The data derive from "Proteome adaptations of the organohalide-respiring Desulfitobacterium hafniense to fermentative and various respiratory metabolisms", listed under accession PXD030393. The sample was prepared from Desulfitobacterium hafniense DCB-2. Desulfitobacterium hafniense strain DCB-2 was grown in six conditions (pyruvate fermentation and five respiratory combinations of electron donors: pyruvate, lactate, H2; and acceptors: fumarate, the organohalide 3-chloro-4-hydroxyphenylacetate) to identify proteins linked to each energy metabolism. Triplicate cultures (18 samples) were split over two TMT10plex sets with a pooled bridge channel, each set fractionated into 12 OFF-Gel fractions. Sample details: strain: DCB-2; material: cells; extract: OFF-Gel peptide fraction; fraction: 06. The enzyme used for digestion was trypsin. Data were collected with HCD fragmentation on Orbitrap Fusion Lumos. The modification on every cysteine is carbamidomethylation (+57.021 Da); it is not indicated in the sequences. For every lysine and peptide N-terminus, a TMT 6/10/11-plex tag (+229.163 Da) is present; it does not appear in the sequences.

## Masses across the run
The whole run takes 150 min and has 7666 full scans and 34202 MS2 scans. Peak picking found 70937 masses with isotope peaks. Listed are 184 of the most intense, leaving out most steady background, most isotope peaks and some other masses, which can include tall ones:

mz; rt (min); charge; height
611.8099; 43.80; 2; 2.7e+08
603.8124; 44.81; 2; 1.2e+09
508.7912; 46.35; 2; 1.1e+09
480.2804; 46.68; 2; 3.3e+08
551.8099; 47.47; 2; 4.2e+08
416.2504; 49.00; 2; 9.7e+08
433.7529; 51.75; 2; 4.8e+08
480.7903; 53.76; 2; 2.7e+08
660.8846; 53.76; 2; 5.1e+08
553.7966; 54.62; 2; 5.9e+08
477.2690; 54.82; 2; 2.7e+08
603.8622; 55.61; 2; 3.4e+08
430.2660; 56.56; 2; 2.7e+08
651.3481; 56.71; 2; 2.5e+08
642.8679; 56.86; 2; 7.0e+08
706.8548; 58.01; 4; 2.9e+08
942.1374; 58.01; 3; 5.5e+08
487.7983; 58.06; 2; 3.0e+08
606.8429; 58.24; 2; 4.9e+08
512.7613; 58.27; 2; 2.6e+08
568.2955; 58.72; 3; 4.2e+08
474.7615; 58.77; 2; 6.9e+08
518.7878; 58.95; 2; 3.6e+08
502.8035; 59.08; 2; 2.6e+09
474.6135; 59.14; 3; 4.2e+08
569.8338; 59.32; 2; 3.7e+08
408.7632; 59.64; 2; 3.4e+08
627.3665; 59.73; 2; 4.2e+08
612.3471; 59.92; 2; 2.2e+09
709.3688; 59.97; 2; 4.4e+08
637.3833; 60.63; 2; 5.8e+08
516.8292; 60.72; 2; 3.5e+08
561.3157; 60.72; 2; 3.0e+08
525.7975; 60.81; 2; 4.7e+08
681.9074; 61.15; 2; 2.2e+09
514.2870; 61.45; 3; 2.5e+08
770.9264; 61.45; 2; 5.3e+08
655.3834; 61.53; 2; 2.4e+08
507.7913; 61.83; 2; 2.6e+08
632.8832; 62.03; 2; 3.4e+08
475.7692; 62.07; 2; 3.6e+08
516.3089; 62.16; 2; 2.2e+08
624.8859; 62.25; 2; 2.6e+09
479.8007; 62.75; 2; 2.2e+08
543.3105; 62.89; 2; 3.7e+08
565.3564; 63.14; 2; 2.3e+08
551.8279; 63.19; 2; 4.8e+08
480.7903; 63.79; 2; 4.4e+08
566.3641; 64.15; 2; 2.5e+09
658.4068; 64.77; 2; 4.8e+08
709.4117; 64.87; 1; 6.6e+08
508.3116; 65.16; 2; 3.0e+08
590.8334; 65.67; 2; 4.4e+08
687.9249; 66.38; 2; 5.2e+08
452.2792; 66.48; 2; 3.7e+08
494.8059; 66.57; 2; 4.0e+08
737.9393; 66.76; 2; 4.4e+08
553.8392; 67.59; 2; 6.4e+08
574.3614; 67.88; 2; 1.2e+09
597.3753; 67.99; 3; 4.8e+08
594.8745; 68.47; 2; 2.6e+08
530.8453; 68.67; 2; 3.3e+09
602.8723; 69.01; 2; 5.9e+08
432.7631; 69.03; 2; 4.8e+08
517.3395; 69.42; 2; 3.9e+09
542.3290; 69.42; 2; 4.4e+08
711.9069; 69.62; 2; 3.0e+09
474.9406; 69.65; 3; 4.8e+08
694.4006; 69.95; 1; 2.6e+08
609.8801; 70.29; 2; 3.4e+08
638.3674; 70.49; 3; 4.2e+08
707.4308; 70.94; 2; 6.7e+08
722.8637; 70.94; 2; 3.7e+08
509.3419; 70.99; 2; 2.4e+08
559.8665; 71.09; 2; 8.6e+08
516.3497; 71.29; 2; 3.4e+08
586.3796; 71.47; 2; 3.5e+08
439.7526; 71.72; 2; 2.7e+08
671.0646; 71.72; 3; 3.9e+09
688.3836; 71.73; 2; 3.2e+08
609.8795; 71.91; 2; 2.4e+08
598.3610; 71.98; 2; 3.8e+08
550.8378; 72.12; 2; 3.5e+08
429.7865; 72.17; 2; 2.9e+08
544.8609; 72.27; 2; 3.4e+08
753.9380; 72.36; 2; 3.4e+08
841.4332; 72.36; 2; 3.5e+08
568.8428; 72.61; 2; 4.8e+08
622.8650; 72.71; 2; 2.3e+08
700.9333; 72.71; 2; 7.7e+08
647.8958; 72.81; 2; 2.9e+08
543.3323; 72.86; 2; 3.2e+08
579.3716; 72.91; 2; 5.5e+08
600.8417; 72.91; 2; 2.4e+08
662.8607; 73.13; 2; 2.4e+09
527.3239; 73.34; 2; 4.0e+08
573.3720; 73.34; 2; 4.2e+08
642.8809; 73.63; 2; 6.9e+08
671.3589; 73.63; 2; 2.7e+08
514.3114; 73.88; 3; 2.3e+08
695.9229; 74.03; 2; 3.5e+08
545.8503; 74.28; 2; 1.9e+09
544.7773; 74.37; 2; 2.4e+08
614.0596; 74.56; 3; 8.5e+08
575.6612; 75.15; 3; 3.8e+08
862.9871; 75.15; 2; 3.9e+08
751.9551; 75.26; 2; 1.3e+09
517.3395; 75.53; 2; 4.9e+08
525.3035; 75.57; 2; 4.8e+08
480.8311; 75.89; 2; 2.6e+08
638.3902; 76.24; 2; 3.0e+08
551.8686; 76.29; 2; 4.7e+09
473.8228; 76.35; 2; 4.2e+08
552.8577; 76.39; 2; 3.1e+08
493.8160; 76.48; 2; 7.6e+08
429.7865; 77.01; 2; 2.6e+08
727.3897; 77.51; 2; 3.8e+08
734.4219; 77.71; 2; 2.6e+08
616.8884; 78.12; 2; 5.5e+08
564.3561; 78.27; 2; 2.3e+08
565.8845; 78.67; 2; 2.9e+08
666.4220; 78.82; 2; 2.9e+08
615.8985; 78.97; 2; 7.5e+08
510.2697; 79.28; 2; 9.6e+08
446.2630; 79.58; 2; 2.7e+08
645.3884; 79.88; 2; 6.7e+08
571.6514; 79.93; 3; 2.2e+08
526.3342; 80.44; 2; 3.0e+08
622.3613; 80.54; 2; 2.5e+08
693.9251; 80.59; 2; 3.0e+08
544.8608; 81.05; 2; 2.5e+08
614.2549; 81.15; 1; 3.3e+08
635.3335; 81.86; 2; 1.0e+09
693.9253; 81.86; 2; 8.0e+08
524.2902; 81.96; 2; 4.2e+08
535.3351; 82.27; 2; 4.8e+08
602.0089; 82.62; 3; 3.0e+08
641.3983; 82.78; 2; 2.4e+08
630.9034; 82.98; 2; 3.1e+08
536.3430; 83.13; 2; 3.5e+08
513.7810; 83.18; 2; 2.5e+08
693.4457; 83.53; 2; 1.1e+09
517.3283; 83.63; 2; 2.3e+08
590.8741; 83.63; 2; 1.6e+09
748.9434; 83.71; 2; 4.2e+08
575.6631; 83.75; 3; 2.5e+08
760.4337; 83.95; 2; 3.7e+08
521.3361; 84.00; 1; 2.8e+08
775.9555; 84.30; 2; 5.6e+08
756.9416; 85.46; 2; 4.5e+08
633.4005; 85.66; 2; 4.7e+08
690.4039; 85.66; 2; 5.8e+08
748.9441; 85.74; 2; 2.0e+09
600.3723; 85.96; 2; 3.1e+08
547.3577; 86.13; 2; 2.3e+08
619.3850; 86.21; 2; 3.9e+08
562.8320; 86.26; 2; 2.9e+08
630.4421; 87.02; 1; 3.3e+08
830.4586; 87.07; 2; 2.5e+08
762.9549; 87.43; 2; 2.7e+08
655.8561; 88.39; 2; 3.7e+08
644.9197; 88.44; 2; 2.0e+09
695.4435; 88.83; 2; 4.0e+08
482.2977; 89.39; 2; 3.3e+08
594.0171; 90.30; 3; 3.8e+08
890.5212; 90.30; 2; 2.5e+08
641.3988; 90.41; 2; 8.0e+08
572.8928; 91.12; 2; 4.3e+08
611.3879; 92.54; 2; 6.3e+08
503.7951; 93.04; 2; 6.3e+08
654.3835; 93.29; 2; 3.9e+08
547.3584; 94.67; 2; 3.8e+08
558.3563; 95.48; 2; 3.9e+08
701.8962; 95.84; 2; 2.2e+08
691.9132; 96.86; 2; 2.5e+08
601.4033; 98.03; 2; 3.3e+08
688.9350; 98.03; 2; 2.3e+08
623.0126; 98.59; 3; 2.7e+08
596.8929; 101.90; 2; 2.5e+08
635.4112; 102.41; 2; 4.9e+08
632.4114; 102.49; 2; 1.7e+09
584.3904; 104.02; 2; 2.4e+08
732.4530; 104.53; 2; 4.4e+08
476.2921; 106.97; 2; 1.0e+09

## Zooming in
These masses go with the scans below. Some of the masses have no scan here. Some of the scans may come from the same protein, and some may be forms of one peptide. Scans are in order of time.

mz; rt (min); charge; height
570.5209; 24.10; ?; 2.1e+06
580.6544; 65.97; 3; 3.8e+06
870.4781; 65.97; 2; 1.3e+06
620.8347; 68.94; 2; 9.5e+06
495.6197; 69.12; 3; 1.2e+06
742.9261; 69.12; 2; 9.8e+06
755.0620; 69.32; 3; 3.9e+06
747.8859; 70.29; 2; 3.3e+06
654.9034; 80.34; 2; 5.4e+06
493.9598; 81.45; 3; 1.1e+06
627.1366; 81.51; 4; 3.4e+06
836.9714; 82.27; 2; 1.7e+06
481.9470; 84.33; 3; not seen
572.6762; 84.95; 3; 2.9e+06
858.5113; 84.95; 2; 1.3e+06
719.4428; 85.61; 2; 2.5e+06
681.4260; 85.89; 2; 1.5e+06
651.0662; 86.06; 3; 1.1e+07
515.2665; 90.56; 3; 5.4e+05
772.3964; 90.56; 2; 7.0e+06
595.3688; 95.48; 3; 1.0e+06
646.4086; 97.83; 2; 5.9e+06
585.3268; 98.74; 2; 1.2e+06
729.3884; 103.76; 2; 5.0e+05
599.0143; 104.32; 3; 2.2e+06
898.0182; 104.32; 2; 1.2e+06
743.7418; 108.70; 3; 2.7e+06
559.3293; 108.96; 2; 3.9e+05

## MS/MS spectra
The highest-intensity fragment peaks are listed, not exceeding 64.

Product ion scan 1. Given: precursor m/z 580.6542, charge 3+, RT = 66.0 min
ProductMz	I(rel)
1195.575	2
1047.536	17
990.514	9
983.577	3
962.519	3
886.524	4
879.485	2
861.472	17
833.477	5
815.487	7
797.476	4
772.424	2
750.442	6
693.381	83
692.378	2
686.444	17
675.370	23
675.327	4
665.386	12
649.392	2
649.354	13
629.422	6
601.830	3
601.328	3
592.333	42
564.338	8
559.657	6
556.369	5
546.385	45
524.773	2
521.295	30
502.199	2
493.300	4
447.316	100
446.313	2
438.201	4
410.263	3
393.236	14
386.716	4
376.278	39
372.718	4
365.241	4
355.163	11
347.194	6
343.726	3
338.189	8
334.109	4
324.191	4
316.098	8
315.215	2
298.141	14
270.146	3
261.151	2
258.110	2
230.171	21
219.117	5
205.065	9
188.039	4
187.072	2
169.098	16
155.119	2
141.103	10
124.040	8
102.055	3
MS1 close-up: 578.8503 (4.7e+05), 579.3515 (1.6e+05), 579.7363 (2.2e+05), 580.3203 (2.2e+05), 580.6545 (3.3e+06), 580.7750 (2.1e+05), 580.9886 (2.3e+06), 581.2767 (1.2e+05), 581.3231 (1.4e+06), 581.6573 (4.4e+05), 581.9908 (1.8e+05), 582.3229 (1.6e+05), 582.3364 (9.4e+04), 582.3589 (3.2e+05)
Candidate: YQATPAEGM[Oxidation]VAK
Certainty: firm
Not ruled out: n/a
From: Phosphoribosylformylglycinamidine synthase (Dhaf_1471, B8FNZ8)
Marked peaks: imm. E at 102.055, int PA-CO at 141.103, int PA at 169.098, int EG at 187.072, int GM[Oxidation] at 205.065, cleaved tag at 230.171, int AEG at 258.110, int ATP at 270.146, int PAE at 298.141, int EGM[Oxidation]-H2O at 316.098, int EGM[Oxidation] at 334.109, int PAEG at 355.163, a1 at 365.241, y1 at 376.278, b1 at 393.236, y2 at 447.316, a2 at 493.300, int PAEGM[Oxidation] at 502.199, b2 at 521.295, y3 at 546.385, a3 at 564.338, b3 at 592.333, y10-H2O 2+ at 601.328, y10-H2O 2+ M+1 at 601.830, y4-CH4SO at 629.422, a4 at 665.386, b4-H2O at 675.370, y5-CH4SO at 686.444, b4 at 693.381, y5 at 750.442, b5-H2O at 772.424, y6-CH4SO at 815.487, a6 at 833.477, b6 at 861.472, y6 at 879.485, y7-CH4SO at 886.524, a7 at 962.519, y8-CH4SO at 983.577, b7 at 990.514, b8 at 1047.536

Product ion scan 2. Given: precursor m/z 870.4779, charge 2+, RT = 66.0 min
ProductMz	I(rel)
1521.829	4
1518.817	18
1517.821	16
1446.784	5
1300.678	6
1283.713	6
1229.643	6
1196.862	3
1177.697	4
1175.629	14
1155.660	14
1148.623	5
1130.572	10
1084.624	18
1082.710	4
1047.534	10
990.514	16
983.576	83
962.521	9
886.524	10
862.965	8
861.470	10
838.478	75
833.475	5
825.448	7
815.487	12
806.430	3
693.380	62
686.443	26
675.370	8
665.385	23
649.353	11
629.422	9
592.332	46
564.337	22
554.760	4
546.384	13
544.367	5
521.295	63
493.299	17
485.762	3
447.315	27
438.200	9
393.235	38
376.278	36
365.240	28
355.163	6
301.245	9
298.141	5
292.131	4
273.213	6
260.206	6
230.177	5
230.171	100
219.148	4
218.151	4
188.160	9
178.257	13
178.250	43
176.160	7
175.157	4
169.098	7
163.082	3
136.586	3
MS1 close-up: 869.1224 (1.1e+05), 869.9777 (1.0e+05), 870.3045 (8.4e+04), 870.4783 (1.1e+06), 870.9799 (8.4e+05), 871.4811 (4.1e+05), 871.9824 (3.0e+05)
Same neutral mass as scan 1, in a different charge state and at about the same time. Recurring here: scan 1's b3, b4, b6, b7, b8, y1, y2 and y3.
Candidate: YQATPAEGM[Oxidation]VAK
Certainty: firm
Not ruled out: n/a
From: Phosphoribosylformylglycinamidine synthase (Dhaf_1471, B8FNZ8)
Marked peaks: cleaved tag at 230.171, int PAE at 298.141, int PAEG at 355.163, a1 at 365.240, y1 at 376.278, b1 at 393.235, y2 at 447.315, a2 at 493.299, b2 at 521.295, y3 at 546.384, a3 at 564.337, b3 at 592.332, y4-CH4SO at 629.422, a4 at 665.385, b4-H2O at 675.370, y5-CH4SO at 686.443, b4 at 693.380, y6-CH4SO at 815.487, a6 at 833.475, precursor-CH4SO 2+ at 838.478, b6 at 861.470, y7-CH4SO at 886.524, a7 at 962.521, y8-CH4SO at 983.576, b7 at 990.514, b8 at 1047.534, y9-CH4SO at 1084.624, b9-CH4SO at 1130.572, y9 at 1148.623, y10-CH4SO at 1155.660, b10-CH4SO at 1229.643, y11-CH4SO at 1283.713, b11-CH4SO at 1300.678

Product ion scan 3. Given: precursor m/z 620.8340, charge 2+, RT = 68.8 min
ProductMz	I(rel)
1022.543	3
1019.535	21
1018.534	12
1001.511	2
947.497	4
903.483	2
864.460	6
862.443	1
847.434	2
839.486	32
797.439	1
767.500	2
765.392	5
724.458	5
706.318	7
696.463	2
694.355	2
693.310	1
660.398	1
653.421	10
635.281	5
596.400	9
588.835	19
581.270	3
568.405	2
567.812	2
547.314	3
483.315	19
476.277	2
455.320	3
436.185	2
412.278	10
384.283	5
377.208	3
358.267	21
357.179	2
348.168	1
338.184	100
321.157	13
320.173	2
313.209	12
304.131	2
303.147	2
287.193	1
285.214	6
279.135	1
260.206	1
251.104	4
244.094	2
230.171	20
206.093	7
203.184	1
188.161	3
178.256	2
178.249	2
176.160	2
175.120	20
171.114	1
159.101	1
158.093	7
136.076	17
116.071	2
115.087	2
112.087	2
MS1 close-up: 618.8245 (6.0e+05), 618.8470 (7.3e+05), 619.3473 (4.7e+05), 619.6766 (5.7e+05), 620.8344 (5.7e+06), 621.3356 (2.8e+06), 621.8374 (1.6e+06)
Candidate: M[Oxidation]VALGADYR
Certainty: firm
Not ruled out: n/a
From: Phosphoribosylformylglycinamidine synthase (Dhaf_1471, B8FNZ8)
Marked peaks: imm. R-NH3 at 112.087, imm. Y at 136.076, y1-NH3 at 158.093, y1 at 175.120, cleaved tag at 230.171, int GAD at 244.094, y2-H2O at 320.173, y2-NH3 at 321.157, y2 at 338.184, int LGAD at 357.179, b1 at 377.208, b2-CH4SO at 412.278, y3-NH3 at 436.185, b2 at 476.277, b3-CH4SO at 483.315, b3 at 547.314, y5 at 581.270, precursor-CH4SO 2+ at 588.835, b4-CH4SO at 596.400, b5-CH4SO at 653.421, b4 at 660.398, y6 at 694.355, b6-CH4SO at 724.458, y7 at 765.392, b7-CH4SO at 839.486, y8-NH3 at 847.434, y8 at 864.460, b7 at 903.483

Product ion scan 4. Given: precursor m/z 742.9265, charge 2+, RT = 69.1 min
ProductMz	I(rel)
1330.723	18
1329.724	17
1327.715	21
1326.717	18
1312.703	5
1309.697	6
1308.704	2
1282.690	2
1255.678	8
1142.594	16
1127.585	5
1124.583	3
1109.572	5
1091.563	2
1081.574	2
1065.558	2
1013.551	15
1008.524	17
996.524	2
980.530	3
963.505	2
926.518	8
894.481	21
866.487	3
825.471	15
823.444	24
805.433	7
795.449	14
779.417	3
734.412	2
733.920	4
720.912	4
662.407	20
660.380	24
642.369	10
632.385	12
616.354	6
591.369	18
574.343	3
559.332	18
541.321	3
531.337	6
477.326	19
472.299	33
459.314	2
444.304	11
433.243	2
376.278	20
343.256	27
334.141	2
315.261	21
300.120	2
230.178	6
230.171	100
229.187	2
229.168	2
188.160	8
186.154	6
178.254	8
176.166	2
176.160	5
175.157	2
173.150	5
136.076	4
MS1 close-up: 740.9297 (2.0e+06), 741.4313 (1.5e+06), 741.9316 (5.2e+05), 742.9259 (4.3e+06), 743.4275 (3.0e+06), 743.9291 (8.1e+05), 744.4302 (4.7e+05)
Candidate: LESTYANTK
Certainty: firm
Not ruled out: n/a
From: Outer membrane efflux protein (Dhaf_4480, B8FWI3)
Marked peaks: imm. Y at 136.076, cleaved tag at 230.171, a1 at 315.261, b1 at 343.256, y1 at 376.278, a2 at 444.304, y2-H2O at 459.314, b2 at 472.299, y2 at 477.326, a3 at 531.337, b3-H2O at 541.321, b3 at 559.332, y3-NH3 at 574.343, y3 at 591.369, a4 at 632.385, b4-H2O at 642.369, b4 at 660.380, y4 at 662.407, precursor-H2O 2+ at 733.920, precursor-NH3 2+ at 734.412, a5 at 795.449, b5-H2O at 805.433, b5 at 823.444, y5 at 825.471, a6 at 866.487, b6 at 894.481, y6 at 926.518, a7 at 980.530, y7-NH3 at 996.524, b7 at 1008.524, y7 at 1013.551, a8 at 1081.574, b8-H2O at 1091.563, b8 at 1109.572, y8-H2O at 1124.583, y8 at 1142.594

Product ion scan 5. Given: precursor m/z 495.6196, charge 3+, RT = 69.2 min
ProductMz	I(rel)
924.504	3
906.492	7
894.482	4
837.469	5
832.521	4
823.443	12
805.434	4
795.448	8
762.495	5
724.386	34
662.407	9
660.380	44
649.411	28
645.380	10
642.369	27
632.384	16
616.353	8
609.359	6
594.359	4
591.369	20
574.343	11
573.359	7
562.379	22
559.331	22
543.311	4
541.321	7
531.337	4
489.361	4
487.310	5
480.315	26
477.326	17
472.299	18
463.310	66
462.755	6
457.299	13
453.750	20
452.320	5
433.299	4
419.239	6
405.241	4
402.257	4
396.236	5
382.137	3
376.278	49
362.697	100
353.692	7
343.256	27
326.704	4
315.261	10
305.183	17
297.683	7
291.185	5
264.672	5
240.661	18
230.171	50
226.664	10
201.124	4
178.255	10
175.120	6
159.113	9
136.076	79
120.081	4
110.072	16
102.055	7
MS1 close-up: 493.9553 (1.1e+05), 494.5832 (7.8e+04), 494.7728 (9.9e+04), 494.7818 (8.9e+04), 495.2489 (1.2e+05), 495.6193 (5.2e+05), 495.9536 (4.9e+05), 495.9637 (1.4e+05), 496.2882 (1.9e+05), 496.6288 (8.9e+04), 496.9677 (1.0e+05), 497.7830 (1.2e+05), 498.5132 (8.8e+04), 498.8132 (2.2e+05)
Same neutral mass as scan 4, in a different charge state and at about the same time. The peaks in common include that scan's b3, b4, b5, b6, y1, y2, y3 and y4.
Candidate: LESTYANTK
Certainty: firm
Not ruled out: n/a
From: Outer membrane efflux protein (Dhaf_4480, B8FWI3)
Marked peaks: imm. E at 102.055, imm. Y at 136.076, cleaved tag at 230.171, a1 at 315.261, b1 at 343.256, y1 at 376.278, b2 at 472.299, y2 at 477.326, a3 at 531.337, b3-H2O at 541.321, b3 at 559.331, y3-H2O at 573.359, y3-NH3 at 574.343, y3 at 591.369, a4 at 632.384, b4-H2O at 642.369, y4-NH3 at 645.380, b4 at 660.380, y4 at 662.407, a5 at 795.448, b5-H2O at 805.434, b5 at 823.443, b6 at 894.482

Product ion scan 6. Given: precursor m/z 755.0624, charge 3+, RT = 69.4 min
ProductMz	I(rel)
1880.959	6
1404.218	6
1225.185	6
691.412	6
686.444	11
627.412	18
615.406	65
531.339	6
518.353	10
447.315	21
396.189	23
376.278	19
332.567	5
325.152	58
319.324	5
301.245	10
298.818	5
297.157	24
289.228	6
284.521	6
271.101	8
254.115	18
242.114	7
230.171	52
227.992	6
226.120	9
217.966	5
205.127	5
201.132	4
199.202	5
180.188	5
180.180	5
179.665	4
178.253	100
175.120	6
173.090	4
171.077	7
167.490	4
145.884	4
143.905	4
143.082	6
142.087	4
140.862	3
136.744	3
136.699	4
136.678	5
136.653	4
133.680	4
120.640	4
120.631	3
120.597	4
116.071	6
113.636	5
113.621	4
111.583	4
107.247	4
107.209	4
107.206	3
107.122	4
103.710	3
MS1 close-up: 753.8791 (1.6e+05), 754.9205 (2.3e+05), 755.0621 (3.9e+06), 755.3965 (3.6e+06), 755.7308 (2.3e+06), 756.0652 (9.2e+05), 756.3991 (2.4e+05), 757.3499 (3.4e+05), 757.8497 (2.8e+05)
Candidate: none found

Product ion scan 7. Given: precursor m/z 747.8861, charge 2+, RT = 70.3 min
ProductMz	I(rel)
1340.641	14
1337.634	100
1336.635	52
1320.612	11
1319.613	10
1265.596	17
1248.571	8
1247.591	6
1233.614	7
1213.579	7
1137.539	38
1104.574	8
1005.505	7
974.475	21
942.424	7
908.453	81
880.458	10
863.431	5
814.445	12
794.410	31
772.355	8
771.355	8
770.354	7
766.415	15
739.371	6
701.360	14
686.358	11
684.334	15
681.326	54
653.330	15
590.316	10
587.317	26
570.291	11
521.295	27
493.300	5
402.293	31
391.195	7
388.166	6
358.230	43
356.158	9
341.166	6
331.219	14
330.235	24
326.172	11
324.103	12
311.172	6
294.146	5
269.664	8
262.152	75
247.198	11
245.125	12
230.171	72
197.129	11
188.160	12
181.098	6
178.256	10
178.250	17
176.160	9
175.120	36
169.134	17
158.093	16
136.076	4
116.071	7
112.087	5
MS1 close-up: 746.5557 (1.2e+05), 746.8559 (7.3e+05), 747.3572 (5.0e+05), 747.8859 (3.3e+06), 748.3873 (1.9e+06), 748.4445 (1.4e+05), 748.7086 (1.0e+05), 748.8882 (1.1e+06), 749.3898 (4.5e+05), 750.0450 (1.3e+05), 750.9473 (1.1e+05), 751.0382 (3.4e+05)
Candidate: QYCINPVESR
Certainty: firm
Not ruled out: n/a
From: Phosphoribosylformylglycinamidine synthase (Dhaf_1471, B8FNZ8)
Marked peaks: imm. R-NH3 at 112.087, imm. Y at 136.076, y1-NH3 at 158.093, int PV-CO at 169.134, y1 at 175.120, int PV at 197.129, cleaved tag at 230.171, y2-NH3 at 245.125, y2 at 262.152, int NPV at 311.172, int YC at 324.103, int PVE at 326.172, a1 at 330.235, b1 at 358.230, int CIN at 388.166, y3 at 391.195, a2 at 493.300, b2 at 521.295, y5-NH3 at 570.291, y5 at 587.317, a3 at 653.330, b3 at 681.326, y6-NH3 at 684.334, y6 at 701.360, precursor-NH3 2+ at 739.371, a4 at 766.415, b4 at 794.410, y7 at 814.445, a5 at 880.458, b5 at 908.453, y8 at 974.475, b6 at 1005.505, b7 at 1104.574, y9 at 1137.539, b8 at 1233.614

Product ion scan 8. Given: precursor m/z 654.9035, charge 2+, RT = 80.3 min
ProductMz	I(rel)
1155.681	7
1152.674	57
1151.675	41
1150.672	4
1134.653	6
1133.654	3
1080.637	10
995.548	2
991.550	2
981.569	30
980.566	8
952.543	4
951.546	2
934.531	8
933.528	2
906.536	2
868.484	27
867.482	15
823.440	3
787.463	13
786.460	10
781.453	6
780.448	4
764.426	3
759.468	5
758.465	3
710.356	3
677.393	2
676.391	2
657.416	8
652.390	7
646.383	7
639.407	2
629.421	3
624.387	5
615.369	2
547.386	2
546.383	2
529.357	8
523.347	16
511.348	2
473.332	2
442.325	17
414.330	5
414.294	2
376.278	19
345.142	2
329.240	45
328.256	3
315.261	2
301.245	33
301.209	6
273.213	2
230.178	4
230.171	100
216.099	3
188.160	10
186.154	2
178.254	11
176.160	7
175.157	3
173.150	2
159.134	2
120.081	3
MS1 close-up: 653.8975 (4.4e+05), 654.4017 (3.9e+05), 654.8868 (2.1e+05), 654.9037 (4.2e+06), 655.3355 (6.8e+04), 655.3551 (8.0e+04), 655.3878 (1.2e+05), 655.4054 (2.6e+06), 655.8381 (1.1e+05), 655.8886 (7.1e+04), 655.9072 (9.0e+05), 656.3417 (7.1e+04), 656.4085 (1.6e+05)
Candidate: VISQEFK
Certainty: firm
Not ruled out: n/a
From: Phosphoribosylformylglycinamidine synthase (Dhaf_1471, B8FNZ8)
Marked peaks: imm. F at 120.081, cleaved tag at 230.171, a1 at 301.245, b1 at 329.240, int SQE at 345.142, y1 at 376.278, a2 at 414.330, b2 at 442.325, b3-H2O at 511.348, y2 at 523.347, b3 at 529.357, a4 at 629.421, b4-H2O at 639.407, y3 at 652.390, b4 at 657.416, a5 at 758.465, y4 at 780.448, b5 at 786.460, y5 at 867.482, b6 at 933.528, y6 at 980.566

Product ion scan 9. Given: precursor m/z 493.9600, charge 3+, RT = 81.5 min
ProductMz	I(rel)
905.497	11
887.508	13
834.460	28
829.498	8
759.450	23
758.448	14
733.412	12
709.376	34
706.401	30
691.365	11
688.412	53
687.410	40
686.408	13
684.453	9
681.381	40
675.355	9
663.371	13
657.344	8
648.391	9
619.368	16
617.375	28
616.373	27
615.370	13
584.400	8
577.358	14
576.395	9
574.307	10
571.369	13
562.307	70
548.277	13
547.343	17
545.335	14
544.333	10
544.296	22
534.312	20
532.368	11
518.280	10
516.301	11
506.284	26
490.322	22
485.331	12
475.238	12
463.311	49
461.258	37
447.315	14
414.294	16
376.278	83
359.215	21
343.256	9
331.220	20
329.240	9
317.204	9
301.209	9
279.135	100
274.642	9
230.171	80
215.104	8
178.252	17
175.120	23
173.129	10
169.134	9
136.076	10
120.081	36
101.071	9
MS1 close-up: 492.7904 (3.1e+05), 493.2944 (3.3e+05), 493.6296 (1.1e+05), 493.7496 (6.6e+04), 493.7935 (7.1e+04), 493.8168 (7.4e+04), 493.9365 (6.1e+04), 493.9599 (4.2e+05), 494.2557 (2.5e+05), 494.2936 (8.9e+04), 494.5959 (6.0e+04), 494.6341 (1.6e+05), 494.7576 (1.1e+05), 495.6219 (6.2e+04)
Candidate: EFLNTNGVK
Certainty: good
Not ruled out: n/a
From: Phosphoribosylformylglycinamidine synthase (Dhaf_1471, B8FNZ8)
Marked peaks: imm. F at 120.081, cleaved tag at 230.171, a1 at 331.220, b1 at 359.215, y1 at 376.278, b2 at 506.284, y3 at 532.368, b3 at 619.368, b4 at 733.412, b5 at 834.460
Likely interfering peptide: ALYEAGAISK, 3+, precursor 494.30. Ions: b2 at 414.294, y2 at 463.311, y3 at 576.395, b3 at 577.358, b4 at 706.401, b7 at 905.497

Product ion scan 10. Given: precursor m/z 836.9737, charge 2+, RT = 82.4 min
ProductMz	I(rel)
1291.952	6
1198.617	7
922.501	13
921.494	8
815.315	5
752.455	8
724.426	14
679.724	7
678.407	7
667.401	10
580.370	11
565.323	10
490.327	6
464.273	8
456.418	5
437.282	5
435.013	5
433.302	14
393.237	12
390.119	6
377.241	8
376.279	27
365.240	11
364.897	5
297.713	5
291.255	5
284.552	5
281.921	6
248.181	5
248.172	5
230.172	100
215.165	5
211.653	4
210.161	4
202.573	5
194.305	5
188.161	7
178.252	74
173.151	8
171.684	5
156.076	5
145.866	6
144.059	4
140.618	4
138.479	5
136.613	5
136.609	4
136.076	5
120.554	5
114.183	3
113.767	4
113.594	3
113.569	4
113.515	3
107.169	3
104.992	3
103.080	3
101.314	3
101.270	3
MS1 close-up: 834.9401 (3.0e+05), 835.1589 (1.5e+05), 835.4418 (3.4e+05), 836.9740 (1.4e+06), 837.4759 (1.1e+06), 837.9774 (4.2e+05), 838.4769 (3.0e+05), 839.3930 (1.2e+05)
Candidate: YATLQDYNVK
Certainty: firm
Not ruled out: n/a
From: Outer membrane efflux protein (Dhaf_4480, B8FWI3)
Marked peaks: imm. Y at 136.076, cleaved tag at 230.172, a1 at 365.240, y1 at 376.279, b1 at 393.237, b2 at 464.273, b3 at 565.323, b4 at 678.407, y4 at 752.455, b6 at 921.494

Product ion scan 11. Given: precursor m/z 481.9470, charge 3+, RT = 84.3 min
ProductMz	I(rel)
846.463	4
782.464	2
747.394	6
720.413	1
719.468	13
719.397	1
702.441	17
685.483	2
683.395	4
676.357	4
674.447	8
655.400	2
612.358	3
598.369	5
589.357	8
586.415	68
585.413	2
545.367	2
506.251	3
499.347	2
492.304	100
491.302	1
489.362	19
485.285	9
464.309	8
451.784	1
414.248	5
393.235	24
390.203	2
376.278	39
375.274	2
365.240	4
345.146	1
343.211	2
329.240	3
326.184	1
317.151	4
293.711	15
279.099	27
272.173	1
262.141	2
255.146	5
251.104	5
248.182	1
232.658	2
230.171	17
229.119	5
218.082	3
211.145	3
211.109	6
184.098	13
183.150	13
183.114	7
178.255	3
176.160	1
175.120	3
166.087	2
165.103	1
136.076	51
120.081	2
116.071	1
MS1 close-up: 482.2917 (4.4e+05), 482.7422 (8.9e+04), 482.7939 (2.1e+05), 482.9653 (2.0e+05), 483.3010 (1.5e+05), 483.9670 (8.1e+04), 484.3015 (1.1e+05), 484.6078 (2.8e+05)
Candidate: M[Oxidation]EIGAVIAAAPR
Certainty: good
Not ruled out: n/a
From: Phosphoribosylformylglycinamidine synthase (Dhaf_1471, B8FNZ8)
Marked peaks: y1 at 175.120, cleaved tag at 230.171, y2-NH3 at 255.146, y2 at 272.173, y3-NH3 at 326.184, y3 at 343.211, y4 at 414.248, y5 at 485.285, b2 at 506.251, y6 at 598.369, b4-CH4SO at 612.358, b4 at 676.357, b5-CH4SO at 683.395, a5 at 719.397, b5 at 747.394, b6-CH4SO at 782.464, b6 at 846.463

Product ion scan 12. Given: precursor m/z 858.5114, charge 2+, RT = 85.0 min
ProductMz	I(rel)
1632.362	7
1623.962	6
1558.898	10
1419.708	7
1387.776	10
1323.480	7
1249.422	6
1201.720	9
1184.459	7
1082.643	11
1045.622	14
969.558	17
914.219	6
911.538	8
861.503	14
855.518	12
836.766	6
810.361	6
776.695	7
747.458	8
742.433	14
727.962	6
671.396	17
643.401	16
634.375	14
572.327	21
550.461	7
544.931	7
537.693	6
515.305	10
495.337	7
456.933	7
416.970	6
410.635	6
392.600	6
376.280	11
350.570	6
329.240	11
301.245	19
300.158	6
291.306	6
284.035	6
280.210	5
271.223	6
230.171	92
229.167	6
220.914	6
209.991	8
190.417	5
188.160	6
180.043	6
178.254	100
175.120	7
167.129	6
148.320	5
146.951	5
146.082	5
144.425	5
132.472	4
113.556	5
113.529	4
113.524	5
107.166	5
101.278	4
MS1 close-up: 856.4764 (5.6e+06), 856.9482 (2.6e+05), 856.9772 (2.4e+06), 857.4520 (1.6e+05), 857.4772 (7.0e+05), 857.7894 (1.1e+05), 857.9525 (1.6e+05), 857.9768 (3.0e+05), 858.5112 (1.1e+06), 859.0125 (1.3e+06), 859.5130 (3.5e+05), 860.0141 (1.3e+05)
Candidate: VGEGVAINISGNK
Certainty: firm
Not ruled out: n/a
From: Phosphoribosylformylglycinamidine synthase (Dhaf_1471, B8FNZ8)
Marked peaks: cleaved tag at 230.171, a1 at 301.245, b1 at 329.240, y1 at 376.280, b3 at 515.305, b4 at 572.327, y4 at 634.375, a5 at 643.401, b5 at 671.396, b6 at 742.433, y5 at 747.458, b7 at 855.518, y6 at 861.503, b8 at 969.558, y8 at 1045.622, b9 at 1082.643, y10 at 1201.720, y12 at 1387.776

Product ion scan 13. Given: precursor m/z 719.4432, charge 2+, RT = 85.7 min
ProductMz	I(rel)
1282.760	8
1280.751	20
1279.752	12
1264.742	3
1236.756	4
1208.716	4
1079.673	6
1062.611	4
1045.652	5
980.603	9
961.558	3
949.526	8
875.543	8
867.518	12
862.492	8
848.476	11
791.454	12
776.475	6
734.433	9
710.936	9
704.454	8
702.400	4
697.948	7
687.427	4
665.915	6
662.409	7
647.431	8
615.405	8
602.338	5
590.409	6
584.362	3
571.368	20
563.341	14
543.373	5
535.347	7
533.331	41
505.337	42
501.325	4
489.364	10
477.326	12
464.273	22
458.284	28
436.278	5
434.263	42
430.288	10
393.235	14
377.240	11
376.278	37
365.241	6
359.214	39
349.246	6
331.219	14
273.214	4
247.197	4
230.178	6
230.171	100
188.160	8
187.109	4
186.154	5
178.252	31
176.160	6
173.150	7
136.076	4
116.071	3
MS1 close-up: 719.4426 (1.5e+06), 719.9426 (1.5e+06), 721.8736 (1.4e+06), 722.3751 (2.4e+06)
Candidate: YAVVEAVTK
Certainty: firm
Not ruled out: n/a
From: Phosphoribosylformylglycinamidine synthase (Dhaf_1471, B8FNZ8)
Marked peaks: imm. Y at 136.076, cleaved tag at 230.171, a1 at 365.241, y1 at 376.278, b1 at 393.235, a2 at 436.278, b2 at 464.273, y2 at 477.326, a3 at 535.347, b3 at 563.341, y4 at 647.431, b4 at 662.409, precursor-NH3 2+ at 710.936, y5 at 776.475, b5 at 791.454, b6 at 862.492, y6 at 875.543, b7 at 961.558, y8 at 1045.652, b8 at 1062.611

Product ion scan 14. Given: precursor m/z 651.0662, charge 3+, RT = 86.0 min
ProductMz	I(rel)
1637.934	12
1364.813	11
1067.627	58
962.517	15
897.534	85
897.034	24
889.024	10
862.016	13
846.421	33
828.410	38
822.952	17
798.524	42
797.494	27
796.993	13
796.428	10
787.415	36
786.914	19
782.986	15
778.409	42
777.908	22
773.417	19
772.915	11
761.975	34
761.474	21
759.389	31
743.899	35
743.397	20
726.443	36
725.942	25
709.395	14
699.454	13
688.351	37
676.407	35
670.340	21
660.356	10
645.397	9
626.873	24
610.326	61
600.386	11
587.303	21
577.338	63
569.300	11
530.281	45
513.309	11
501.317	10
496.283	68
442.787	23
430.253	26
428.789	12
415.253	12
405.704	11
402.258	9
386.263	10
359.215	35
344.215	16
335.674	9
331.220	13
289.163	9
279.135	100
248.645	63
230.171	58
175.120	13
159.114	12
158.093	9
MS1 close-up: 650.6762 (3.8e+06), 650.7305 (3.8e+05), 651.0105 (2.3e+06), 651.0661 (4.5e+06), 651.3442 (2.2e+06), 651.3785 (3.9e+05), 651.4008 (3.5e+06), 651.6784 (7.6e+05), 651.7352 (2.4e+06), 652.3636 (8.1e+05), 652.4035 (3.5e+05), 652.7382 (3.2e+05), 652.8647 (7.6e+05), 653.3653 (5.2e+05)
Candidate: EAPKPGDVVVLVGGR
Certainty: firm
Not ruled out: n/a
From: Phosphoribosylformylglycinamidine synthase (Dhaf_1471, B8FNZ8)
Marked peaks: y1-NH3 at 158.093, y1 at 175.120, cleaved tag at 230.171, y3 at 289.163, a1 at 331.220, b1 at 359.215, a2 at 402.258, b2 at 430.253, b4 2+ at 442.787, y5 at 501.317, b7 2+ at 577.338, y6 at 600.386, b8 2+ at 626.873, precursor-NH3 3+ at 645.397, b9 2+ at 676.407, y7 at 699.454, b10 2+ at 725.942, b10 2+ M+1 at 726.443, y13 2+ at 761.474, y13 2+ M+1 at 761.975, y14 2+ at 796.993, y8 at 798.524, y11 at 1067.627

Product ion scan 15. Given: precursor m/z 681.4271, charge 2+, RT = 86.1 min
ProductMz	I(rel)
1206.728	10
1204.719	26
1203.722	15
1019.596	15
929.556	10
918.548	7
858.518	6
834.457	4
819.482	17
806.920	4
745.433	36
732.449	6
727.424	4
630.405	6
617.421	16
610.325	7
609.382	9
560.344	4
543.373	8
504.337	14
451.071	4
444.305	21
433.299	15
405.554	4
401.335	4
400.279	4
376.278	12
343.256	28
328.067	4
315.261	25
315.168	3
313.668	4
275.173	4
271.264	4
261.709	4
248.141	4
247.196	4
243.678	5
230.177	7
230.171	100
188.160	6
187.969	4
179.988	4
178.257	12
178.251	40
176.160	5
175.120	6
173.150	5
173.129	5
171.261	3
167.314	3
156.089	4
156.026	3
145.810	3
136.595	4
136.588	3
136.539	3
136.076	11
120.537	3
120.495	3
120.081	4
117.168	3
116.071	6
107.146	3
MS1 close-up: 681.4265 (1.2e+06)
Candidate: ITVSDIAGK
Certainty: firm
Not ruled out: n/a
From: Transcriptional regulator, TetR family (Dhaf_1709, B8FPU1)
Marked peaks: cleaved tag at 230.171, a1 at 315.261, b1 at 343.256, y1 at 376.278, y2 at 433.299, b2 at 444.305, y3 at 504.337, b3 at 543.373, y4 at 617.421, b4 at 630.405, b5-H2O at 727.424, y5 at 732.449, b5 at 745.433, y6 at 819.482, b6 at 858.518, y7 at 918.548, b7 at 929.556, y8 at 1019.596

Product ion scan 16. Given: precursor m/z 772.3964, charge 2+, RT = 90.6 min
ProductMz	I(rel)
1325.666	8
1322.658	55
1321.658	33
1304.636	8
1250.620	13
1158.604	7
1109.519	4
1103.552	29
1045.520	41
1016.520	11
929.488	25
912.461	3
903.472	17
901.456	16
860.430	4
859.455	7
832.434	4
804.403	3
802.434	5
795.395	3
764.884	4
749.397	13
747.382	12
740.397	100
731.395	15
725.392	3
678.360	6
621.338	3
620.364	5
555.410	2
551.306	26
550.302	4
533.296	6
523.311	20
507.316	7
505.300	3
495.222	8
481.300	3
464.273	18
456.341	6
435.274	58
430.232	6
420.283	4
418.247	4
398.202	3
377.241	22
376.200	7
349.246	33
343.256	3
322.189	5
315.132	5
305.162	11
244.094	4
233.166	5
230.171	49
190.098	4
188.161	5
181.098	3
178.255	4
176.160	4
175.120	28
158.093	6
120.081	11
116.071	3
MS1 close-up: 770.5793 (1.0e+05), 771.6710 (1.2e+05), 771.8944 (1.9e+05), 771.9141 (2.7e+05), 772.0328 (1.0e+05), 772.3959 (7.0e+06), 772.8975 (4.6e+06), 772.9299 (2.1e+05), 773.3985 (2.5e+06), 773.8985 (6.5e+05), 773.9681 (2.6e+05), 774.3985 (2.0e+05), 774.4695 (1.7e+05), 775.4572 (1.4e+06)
Candidate: FSSPM[Oxidation]AGADLFR
Certainty: firm
Not ruled out: n/a
From: Phosphoribosylformylglycinamidine synthase (Dhaf_1471, B8FNZ8)
Marked peaks: imm. F at 120.081, y1-NH3 at 158.093, y1 at 175.120, cleaved tag at 230.171, int GAD at 244.094, y2-NH3 at 305.162, int AGAD at 315.132, y2 at 322.189, a1 at 349.246, b1 at 377.241, y3-NH3 at 418.247, y3 at 435.274, b2 at 464.273, a3 at 523.311, b3-H2O at 533.296, y4 at 550.302, b3 at 551.306, y5 at 621.338, y6 at 678.360, b5-CH4SO at 731.395, precursor-CH4SO 2+ at 740.397, y7 at 749.397, b5 at 795.395, b6-CH4SO at 802.434, y8-CH4SO at 832.434, b7-CH4SO at 859.455, y9-CH4SO at 929.488, y10-CH4SO at 1016.520, b9-CH4SO at 1045.520, y11-CH4SO at 1103.552, b9 at 1109.519, b10-CH4SO at 1158.604

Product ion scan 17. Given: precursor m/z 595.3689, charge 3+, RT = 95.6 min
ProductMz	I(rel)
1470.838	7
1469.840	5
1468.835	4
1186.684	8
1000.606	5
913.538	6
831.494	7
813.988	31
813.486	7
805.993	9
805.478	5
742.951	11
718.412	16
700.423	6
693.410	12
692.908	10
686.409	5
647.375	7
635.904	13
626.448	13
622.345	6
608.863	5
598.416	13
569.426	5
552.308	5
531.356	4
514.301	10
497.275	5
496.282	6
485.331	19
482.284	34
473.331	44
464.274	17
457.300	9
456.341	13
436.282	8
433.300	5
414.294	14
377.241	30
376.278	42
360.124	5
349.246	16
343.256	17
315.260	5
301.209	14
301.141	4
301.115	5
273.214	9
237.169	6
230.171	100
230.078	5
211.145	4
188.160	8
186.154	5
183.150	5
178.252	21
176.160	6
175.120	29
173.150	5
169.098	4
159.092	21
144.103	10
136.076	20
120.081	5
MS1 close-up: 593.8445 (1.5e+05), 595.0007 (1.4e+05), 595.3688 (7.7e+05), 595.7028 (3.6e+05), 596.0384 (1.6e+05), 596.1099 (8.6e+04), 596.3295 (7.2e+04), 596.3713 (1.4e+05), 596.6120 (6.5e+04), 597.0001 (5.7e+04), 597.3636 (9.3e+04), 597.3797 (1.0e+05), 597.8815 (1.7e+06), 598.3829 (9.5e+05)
Candidate: ALAIWEKPLER
Certainty: firm
Not ruled out: n/a
From: Phosphoribosylformylglycinamidine synthase (Dhaf_1471, B8FNZ8)
Marked peaks: imm. W at 159.092, y1 at 175.120, cleaved tag at 230.171, a1 at 273.214, b1 at 301.209, b2 at 414.294, y5 2+ at 436.282, b3 at 485.331, y4-NH3 at 497.275, y4 at 514.301, b4 at 598.416, b7 2+ at 635.904, b6 at 913.538, y6 at 1000.606, y7 at 1186.684

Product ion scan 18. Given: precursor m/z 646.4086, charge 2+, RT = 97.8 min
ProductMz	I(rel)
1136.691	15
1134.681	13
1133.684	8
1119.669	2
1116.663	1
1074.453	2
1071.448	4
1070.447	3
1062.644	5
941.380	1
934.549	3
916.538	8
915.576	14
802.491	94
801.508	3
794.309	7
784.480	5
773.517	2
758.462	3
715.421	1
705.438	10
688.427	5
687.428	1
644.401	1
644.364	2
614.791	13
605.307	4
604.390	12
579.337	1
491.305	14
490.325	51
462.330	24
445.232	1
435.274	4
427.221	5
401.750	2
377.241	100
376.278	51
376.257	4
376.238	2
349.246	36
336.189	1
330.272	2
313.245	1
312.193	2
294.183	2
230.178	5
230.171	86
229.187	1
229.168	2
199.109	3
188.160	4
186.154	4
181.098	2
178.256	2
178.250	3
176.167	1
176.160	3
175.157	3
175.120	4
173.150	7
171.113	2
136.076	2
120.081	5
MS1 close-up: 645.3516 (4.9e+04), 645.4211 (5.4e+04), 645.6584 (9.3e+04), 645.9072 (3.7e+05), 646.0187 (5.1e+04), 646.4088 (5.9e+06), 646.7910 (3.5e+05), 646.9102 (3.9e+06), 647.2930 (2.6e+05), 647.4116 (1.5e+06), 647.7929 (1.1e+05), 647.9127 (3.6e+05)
Candidate: FIPTLDK
Certainty: firm
Not ruled out: n/a
From: Cobalt transport protein (Dhaf_3887, B8FSB5)
Marked peaks: imm. F at 120.081, int PT-CO at 171.113, int PT-H2O at 181.098, int PT at 199.109, cleaved tag at 230.171, int IPT-H2O at 294.183, int IPT at 312.193, a1 at 349.246, y1 at 376.278, b1 at 377.241, y5 2+ at 401.750, int PTLD at 427.221, a2 at 462.330, b2 at 490.325, y2 at 491.305, y3 at 604.390, y4-H2O at 687.428, b4 at 688.427, y4 at 705.438, a5 at 773.517, y5-H2O at 784.480, b5 at 801.508, y5 at 802.491, y6 at 915.576, b6 at 916.538

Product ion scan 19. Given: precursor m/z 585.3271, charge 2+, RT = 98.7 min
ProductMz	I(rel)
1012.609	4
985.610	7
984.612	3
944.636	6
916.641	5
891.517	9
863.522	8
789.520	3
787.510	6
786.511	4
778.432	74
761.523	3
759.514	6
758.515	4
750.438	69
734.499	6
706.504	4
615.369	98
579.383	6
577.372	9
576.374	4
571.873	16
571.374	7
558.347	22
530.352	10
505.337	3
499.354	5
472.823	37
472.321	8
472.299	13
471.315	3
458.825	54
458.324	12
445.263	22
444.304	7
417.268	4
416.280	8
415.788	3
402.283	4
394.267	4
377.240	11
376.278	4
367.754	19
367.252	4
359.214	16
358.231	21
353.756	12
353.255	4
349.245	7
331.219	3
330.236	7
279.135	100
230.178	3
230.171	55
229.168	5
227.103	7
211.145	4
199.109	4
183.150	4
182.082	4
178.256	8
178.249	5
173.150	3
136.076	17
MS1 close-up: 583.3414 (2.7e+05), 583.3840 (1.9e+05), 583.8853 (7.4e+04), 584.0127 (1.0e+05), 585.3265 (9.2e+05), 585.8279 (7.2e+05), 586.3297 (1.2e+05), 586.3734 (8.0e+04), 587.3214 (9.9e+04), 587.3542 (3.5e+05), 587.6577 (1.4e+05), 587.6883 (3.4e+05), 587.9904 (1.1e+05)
Candidate: QSLGYIPY
Certainty: firm
Not ruled out: n/a
From: Outer membrane efflux protein (Dhaf_4480, B8FWI3)
Marked peaks: imm. Y at 136.076, y1 at 182.082, int IP-CO at 183.150, int IP at 211.145, cleaved tag at 230.171, y2 at 279.135, a1 at 330.236, b1 at 358.231, a2 at 417.268, b2 at 445.263, a3 at 530.352, b3 at 558.347, b4 at 615.369, a5 at 750.438, b5 at 778.432, a6 at 863.522, b6 at 891.517

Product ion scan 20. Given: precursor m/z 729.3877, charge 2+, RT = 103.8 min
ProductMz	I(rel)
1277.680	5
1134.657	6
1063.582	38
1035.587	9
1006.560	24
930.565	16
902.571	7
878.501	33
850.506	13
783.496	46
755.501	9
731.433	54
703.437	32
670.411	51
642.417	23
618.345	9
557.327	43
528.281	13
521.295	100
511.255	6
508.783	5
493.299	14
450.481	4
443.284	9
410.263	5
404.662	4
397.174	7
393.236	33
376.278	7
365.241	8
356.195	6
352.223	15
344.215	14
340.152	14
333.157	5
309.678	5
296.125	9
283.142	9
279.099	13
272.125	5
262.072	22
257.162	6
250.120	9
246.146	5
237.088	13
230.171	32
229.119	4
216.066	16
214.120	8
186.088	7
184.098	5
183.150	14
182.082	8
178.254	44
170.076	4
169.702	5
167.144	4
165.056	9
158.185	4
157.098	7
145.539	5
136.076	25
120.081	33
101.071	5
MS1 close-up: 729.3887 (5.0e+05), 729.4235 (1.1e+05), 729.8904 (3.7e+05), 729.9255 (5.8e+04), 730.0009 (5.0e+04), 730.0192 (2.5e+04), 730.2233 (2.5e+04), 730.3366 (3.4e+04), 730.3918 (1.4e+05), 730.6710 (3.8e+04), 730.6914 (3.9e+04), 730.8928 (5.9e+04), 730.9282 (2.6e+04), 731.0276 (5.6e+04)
Candidate: YQPIFAGGVNY
Certainty: firm
Not ruled out: n/a
From: Phosphoribosylformylglycinamidine synthase (Dhaf_1471, B8FNZ8)
Marked peaks: imm. Q at 101.071, imm. F at 120.081, imm. Y at 136.076, y1 at 182.082, int AGG at 186.088, int GGV at 214.120, cleaved tag at 230.171, y2-NH3 at 279.099, y2 at 296.125, int FAGG at 333.157, a1 at 365.241, b1 at 393.236, a2 at 493.299, b2 at 521.295, b3 at 618.345, a4 at 703.437, b4 at 731.433, a5 at 850.506, b5 at 878.501, b7 at 1006.560, a8 at 1035.587, b8 at 1063.582

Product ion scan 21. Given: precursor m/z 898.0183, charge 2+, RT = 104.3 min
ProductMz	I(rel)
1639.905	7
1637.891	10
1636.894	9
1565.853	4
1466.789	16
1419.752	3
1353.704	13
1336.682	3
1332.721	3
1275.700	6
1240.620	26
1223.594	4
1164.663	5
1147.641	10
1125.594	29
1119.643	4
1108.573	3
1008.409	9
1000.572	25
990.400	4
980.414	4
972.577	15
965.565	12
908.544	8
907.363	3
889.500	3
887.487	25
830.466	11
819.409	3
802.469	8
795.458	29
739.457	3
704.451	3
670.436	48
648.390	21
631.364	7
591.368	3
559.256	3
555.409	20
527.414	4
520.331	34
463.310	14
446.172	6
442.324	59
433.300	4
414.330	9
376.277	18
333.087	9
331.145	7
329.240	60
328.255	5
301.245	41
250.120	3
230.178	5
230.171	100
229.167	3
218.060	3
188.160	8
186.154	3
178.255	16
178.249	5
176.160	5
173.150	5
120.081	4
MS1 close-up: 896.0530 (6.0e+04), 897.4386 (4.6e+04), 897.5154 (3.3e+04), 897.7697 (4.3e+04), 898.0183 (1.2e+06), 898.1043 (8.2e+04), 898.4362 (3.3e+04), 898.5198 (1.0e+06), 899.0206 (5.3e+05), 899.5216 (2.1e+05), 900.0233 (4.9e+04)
Candidate: VLIDCGLFQGSK
Certainty: firm
Not ruled out: n/a
From: Beta-lactamase domain protein (Dhaf_2788, B8FX93)
Marked peaks: imm. F at 120.081, int CG at 218.060, cleaved tag at 230.171, a1 at 301.245, b1 at 329.240, int CGL at 331.145, int DCG at 333.087, y1 at 376.277, a2 at 414.330, b2 at 442.324, int IDCG at 446.172, y2 at 463.310, y3 at 520.331, a3 at 527.414, b3 at 555.409, y4-NH3 at 631.364, y4 at 648.390, b4 at 670.436, y5 at 795.458, a5 at 802.469, b5 at 830.466, b6 at 887.487, precursor-NH3 2+ at 889.500, y6 at 908.544, y7 at 965.565, a7 at 972.577, b7 at 1000.572, y8-NH3 at 1108.573, a8 at 1119.643, y8 at 1125.594, b8 at 1147.641, y9-NH3 at 1223.594, y9 at 1240.620, b9 at 1275.700, b10 at 1332.721, y10-NH3 at 1336.682, y10 at 1353.704, b11 at 1419.752, y11 at 1466.789

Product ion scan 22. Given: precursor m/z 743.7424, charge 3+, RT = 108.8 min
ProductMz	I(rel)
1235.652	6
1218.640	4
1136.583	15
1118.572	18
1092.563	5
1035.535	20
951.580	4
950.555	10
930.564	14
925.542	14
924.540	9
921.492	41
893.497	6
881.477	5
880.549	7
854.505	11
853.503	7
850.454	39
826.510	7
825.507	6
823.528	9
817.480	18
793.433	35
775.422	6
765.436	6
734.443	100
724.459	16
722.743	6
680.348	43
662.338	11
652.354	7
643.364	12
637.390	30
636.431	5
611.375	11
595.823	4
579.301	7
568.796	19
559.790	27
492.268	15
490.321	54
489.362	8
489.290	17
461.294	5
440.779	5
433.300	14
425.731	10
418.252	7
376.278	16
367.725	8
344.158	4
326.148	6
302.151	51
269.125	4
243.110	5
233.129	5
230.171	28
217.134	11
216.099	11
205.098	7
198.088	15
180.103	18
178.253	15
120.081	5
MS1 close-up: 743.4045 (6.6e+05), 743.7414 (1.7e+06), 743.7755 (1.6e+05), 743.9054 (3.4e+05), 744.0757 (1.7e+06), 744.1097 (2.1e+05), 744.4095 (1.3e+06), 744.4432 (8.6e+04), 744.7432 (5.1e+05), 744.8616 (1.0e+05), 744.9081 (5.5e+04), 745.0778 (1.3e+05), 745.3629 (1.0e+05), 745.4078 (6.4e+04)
Candidate: FDSTIGANTVLM[Oxidation]PFGGK
Certainty: firm
Not ruled out: n/a
From: Phosphoribosylformylglycinamidine synthase (Dhaf_1471, B8FNZ8)
Marked peaks: imm. F at 120.081, int NT-H2O at 198.088, int FG at 205.098, int NT at 216.099, cleaved tag at 230.171, int GAN at 243.110, int PFG at 302.151, int GANT at 344.158, y5 2+ at 367.725, y1 at 376.278, y2 at 433.300, y3 at 490.321, b2 at 492.268, b3 at 579.301, y4 at 637.390, a4 at 652.354, b4-H2O at 662.338, b4 at 680.348, y5 at 734.443, a5 at 765.436, b5 at 793.433, y6-CH4SO at 817.480, b6 at 850.454, y6 at 881.477, a7 at 893.497, b7 at 921.492, y7-CH4SO at 930.564, b8 at 1035.535, b9-H2O at 1118.572, b9 at 1136.583, b10 at 1235.652

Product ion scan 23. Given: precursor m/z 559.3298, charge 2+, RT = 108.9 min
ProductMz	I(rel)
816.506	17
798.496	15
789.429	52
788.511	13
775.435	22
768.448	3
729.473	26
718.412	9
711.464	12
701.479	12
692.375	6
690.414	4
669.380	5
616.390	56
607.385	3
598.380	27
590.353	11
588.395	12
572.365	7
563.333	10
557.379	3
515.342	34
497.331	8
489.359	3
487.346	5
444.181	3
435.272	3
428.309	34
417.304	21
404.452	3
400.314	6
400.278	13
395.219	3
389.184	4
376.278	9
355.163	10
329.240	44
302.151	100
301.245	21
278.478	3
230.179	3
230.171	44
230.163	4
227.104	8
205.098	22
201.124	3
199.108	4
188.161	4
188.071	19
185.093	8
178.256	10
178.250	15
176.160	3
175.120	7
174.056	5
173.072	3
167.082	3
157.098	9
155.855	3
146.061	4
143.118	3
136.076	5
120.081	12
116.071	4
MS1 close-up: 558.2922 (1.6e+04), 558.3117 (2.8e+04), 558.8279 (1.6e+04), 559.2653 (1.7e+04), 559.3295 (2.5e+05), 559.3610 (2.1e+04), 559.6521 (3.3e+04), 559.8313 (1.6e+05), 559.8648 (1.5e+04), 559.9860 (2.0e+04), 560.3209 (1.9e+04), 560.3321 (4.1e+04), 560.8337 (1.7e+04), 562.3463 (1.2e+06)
Candidate: VVSTLSPW
Certainty: firm
Not ruled out: n/a
From: Phosphoribosylformylglycinamidine synthase (Dhaf_1471, B8FNZ8)
Marked peaks: int SP-CO at 157.098, int SP-H2O at 167.082, int SP at 185.093, int LS at 201.124, y1 at 205.098, cleaved tag at 230.171, a1 at 301.245, y2 at 302.151, b1 at 329.240, y3 at 389.184, a2 at 400.314, b2 at 428.309, a3 at 487.346, b3-H2O at 497.331, b3 at 515.342, a4 at 588.395, b4-H2O at 598.380, b4 at 616.390, a5 at 701.479, b5-H2O at 711.464, b5 at 729.473, a6 at 788.511, b6-H2O at 798.496, b6 at 816.506

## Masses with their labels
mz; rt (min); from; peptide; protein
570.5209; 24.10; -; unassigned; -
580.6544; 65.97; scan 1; YQATPAEGM[Oxidation]VAK; Phosphoribosylformylglycinamidine synthase (B8FNZ8)
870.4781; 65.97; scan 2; YQATPAEGM[Oxidation]VAK; Phosphoribosylformylglycinamidine synthase (B8FNZ8)
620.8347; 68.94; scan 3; M[Oxidation]VALGADYR; Phosphoribosylformylglycinamidine synthase (B8FNZ8)
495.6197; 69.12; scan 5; LESTYANTK; Outer membrane efflux protein (B8FWI3)
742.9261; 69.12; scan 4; LESTYANTK; Outer membrane efflux protein (B8FWI3)
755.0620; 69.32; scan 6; unassigned; -
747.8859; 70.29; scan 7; QYCINPVESR; Phosphoribosylformylglycinamidine synthase (B8FNZ8)
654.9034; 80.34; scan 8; VISQEFK; Phosphoribosylformylglycinamidine synthase (B8FNZ8)
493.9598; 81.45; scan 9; EFLNTNGVK; Phosphoribosylformylglycinamidine synthase (B8FNZ8)
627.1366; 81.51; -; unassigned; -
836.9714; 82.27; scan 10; YATLQDYNVK; Outer membrane efflux protein (B8FWI3)
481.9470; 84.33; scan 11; M[Oxidation]EIGAVIAAAPR; Phosphoribosylformylglycinamidine synthase (B8FNZ8)
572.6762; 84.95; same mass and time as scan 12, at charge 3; VGEGVAINISGNK; Phosphoribosylformylglycinamidine synthase (B8FNZ8)
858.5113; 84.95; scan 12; VGEGVAINISGNK; Phosphoribosylformylglycinamidine synthase (B8FNZ8)
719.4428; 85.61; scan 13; YAVVEAVTK; Phosphoribosylformylglycinamidine synthase (B8FNZ8)
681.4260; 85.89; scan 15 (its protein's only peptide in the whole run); ITVSDIAGK; Transcriptional regulator, TetR family (B8FPU1) (rests on one peptide)
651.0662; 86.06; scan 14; EAPKPGDVVVLVGGR; Phosphoribosylformylglycinamidine synthase (B8FNZ8)
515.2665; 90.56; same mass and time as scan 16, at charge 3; FSSPM[Oxidation]AGADLFR; Phosphoribosylformylglycinamidine synthase (B8FNZ8)
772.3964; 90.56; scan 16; FSSPM[Oxidation]AGADLFR; Phosphoribosylformylglycinamidine synthase (B8FNZ8)
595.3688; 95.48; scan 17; ALAIWEKPLER; Phosphoribosylformylglycinamidine synthase (B8FNZ8)
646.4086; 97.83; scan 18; FIPTLDK; Cobalt transport protein (B8FSB5)
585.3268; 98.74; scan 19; QSLGYIPY; Outer membrane efflux protein (B8FWI3)
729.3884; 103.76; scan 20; YQPIFAGGVNY; Phosphoribosylformylglycinamidine synthase (B8FNZ8)
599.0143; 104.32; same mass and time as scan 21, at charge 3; VLIDCGLFQGSK; Beta-lactamase domain protein (B8FX93)
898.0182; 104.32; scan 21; VLIDCGLFQGSK; Beta-lactamase domain protein (B8FX93)
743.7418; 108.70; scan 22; FDSTIGANTVLM[Oxidation]PFGGK; Phosphoribosylformylglycinamidine synthase (B8FNZ8)
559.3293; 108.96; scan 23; VVSTLSPW; Phosphoribosylformylglycinamidine synthase (B8FNZ8)

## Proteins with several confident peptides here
- Scans 1, 2, 3, 7, 8, 9, 11, 12, 13, 14, 16, 17, 20, 22 and 23: 14 peptides of Phosphoribosylformylglycinamidine synthase (Dhaf_1471, B8FNZ8). These scans cover residues 139-148, 425-436, 442-456, 608-616, 692-720, 753-770, 844-850, 918-929, 978-988, 1168-1175 and 1258-1281 of its 1284 residues.
- Scans 4, 5, 10 and 19: 3 peptides of Outer membrane efflux protein (Dhaf_4480, B8FWI3). These scans cover residues 57-65, 70-77 and 202-211 of its 372 residues.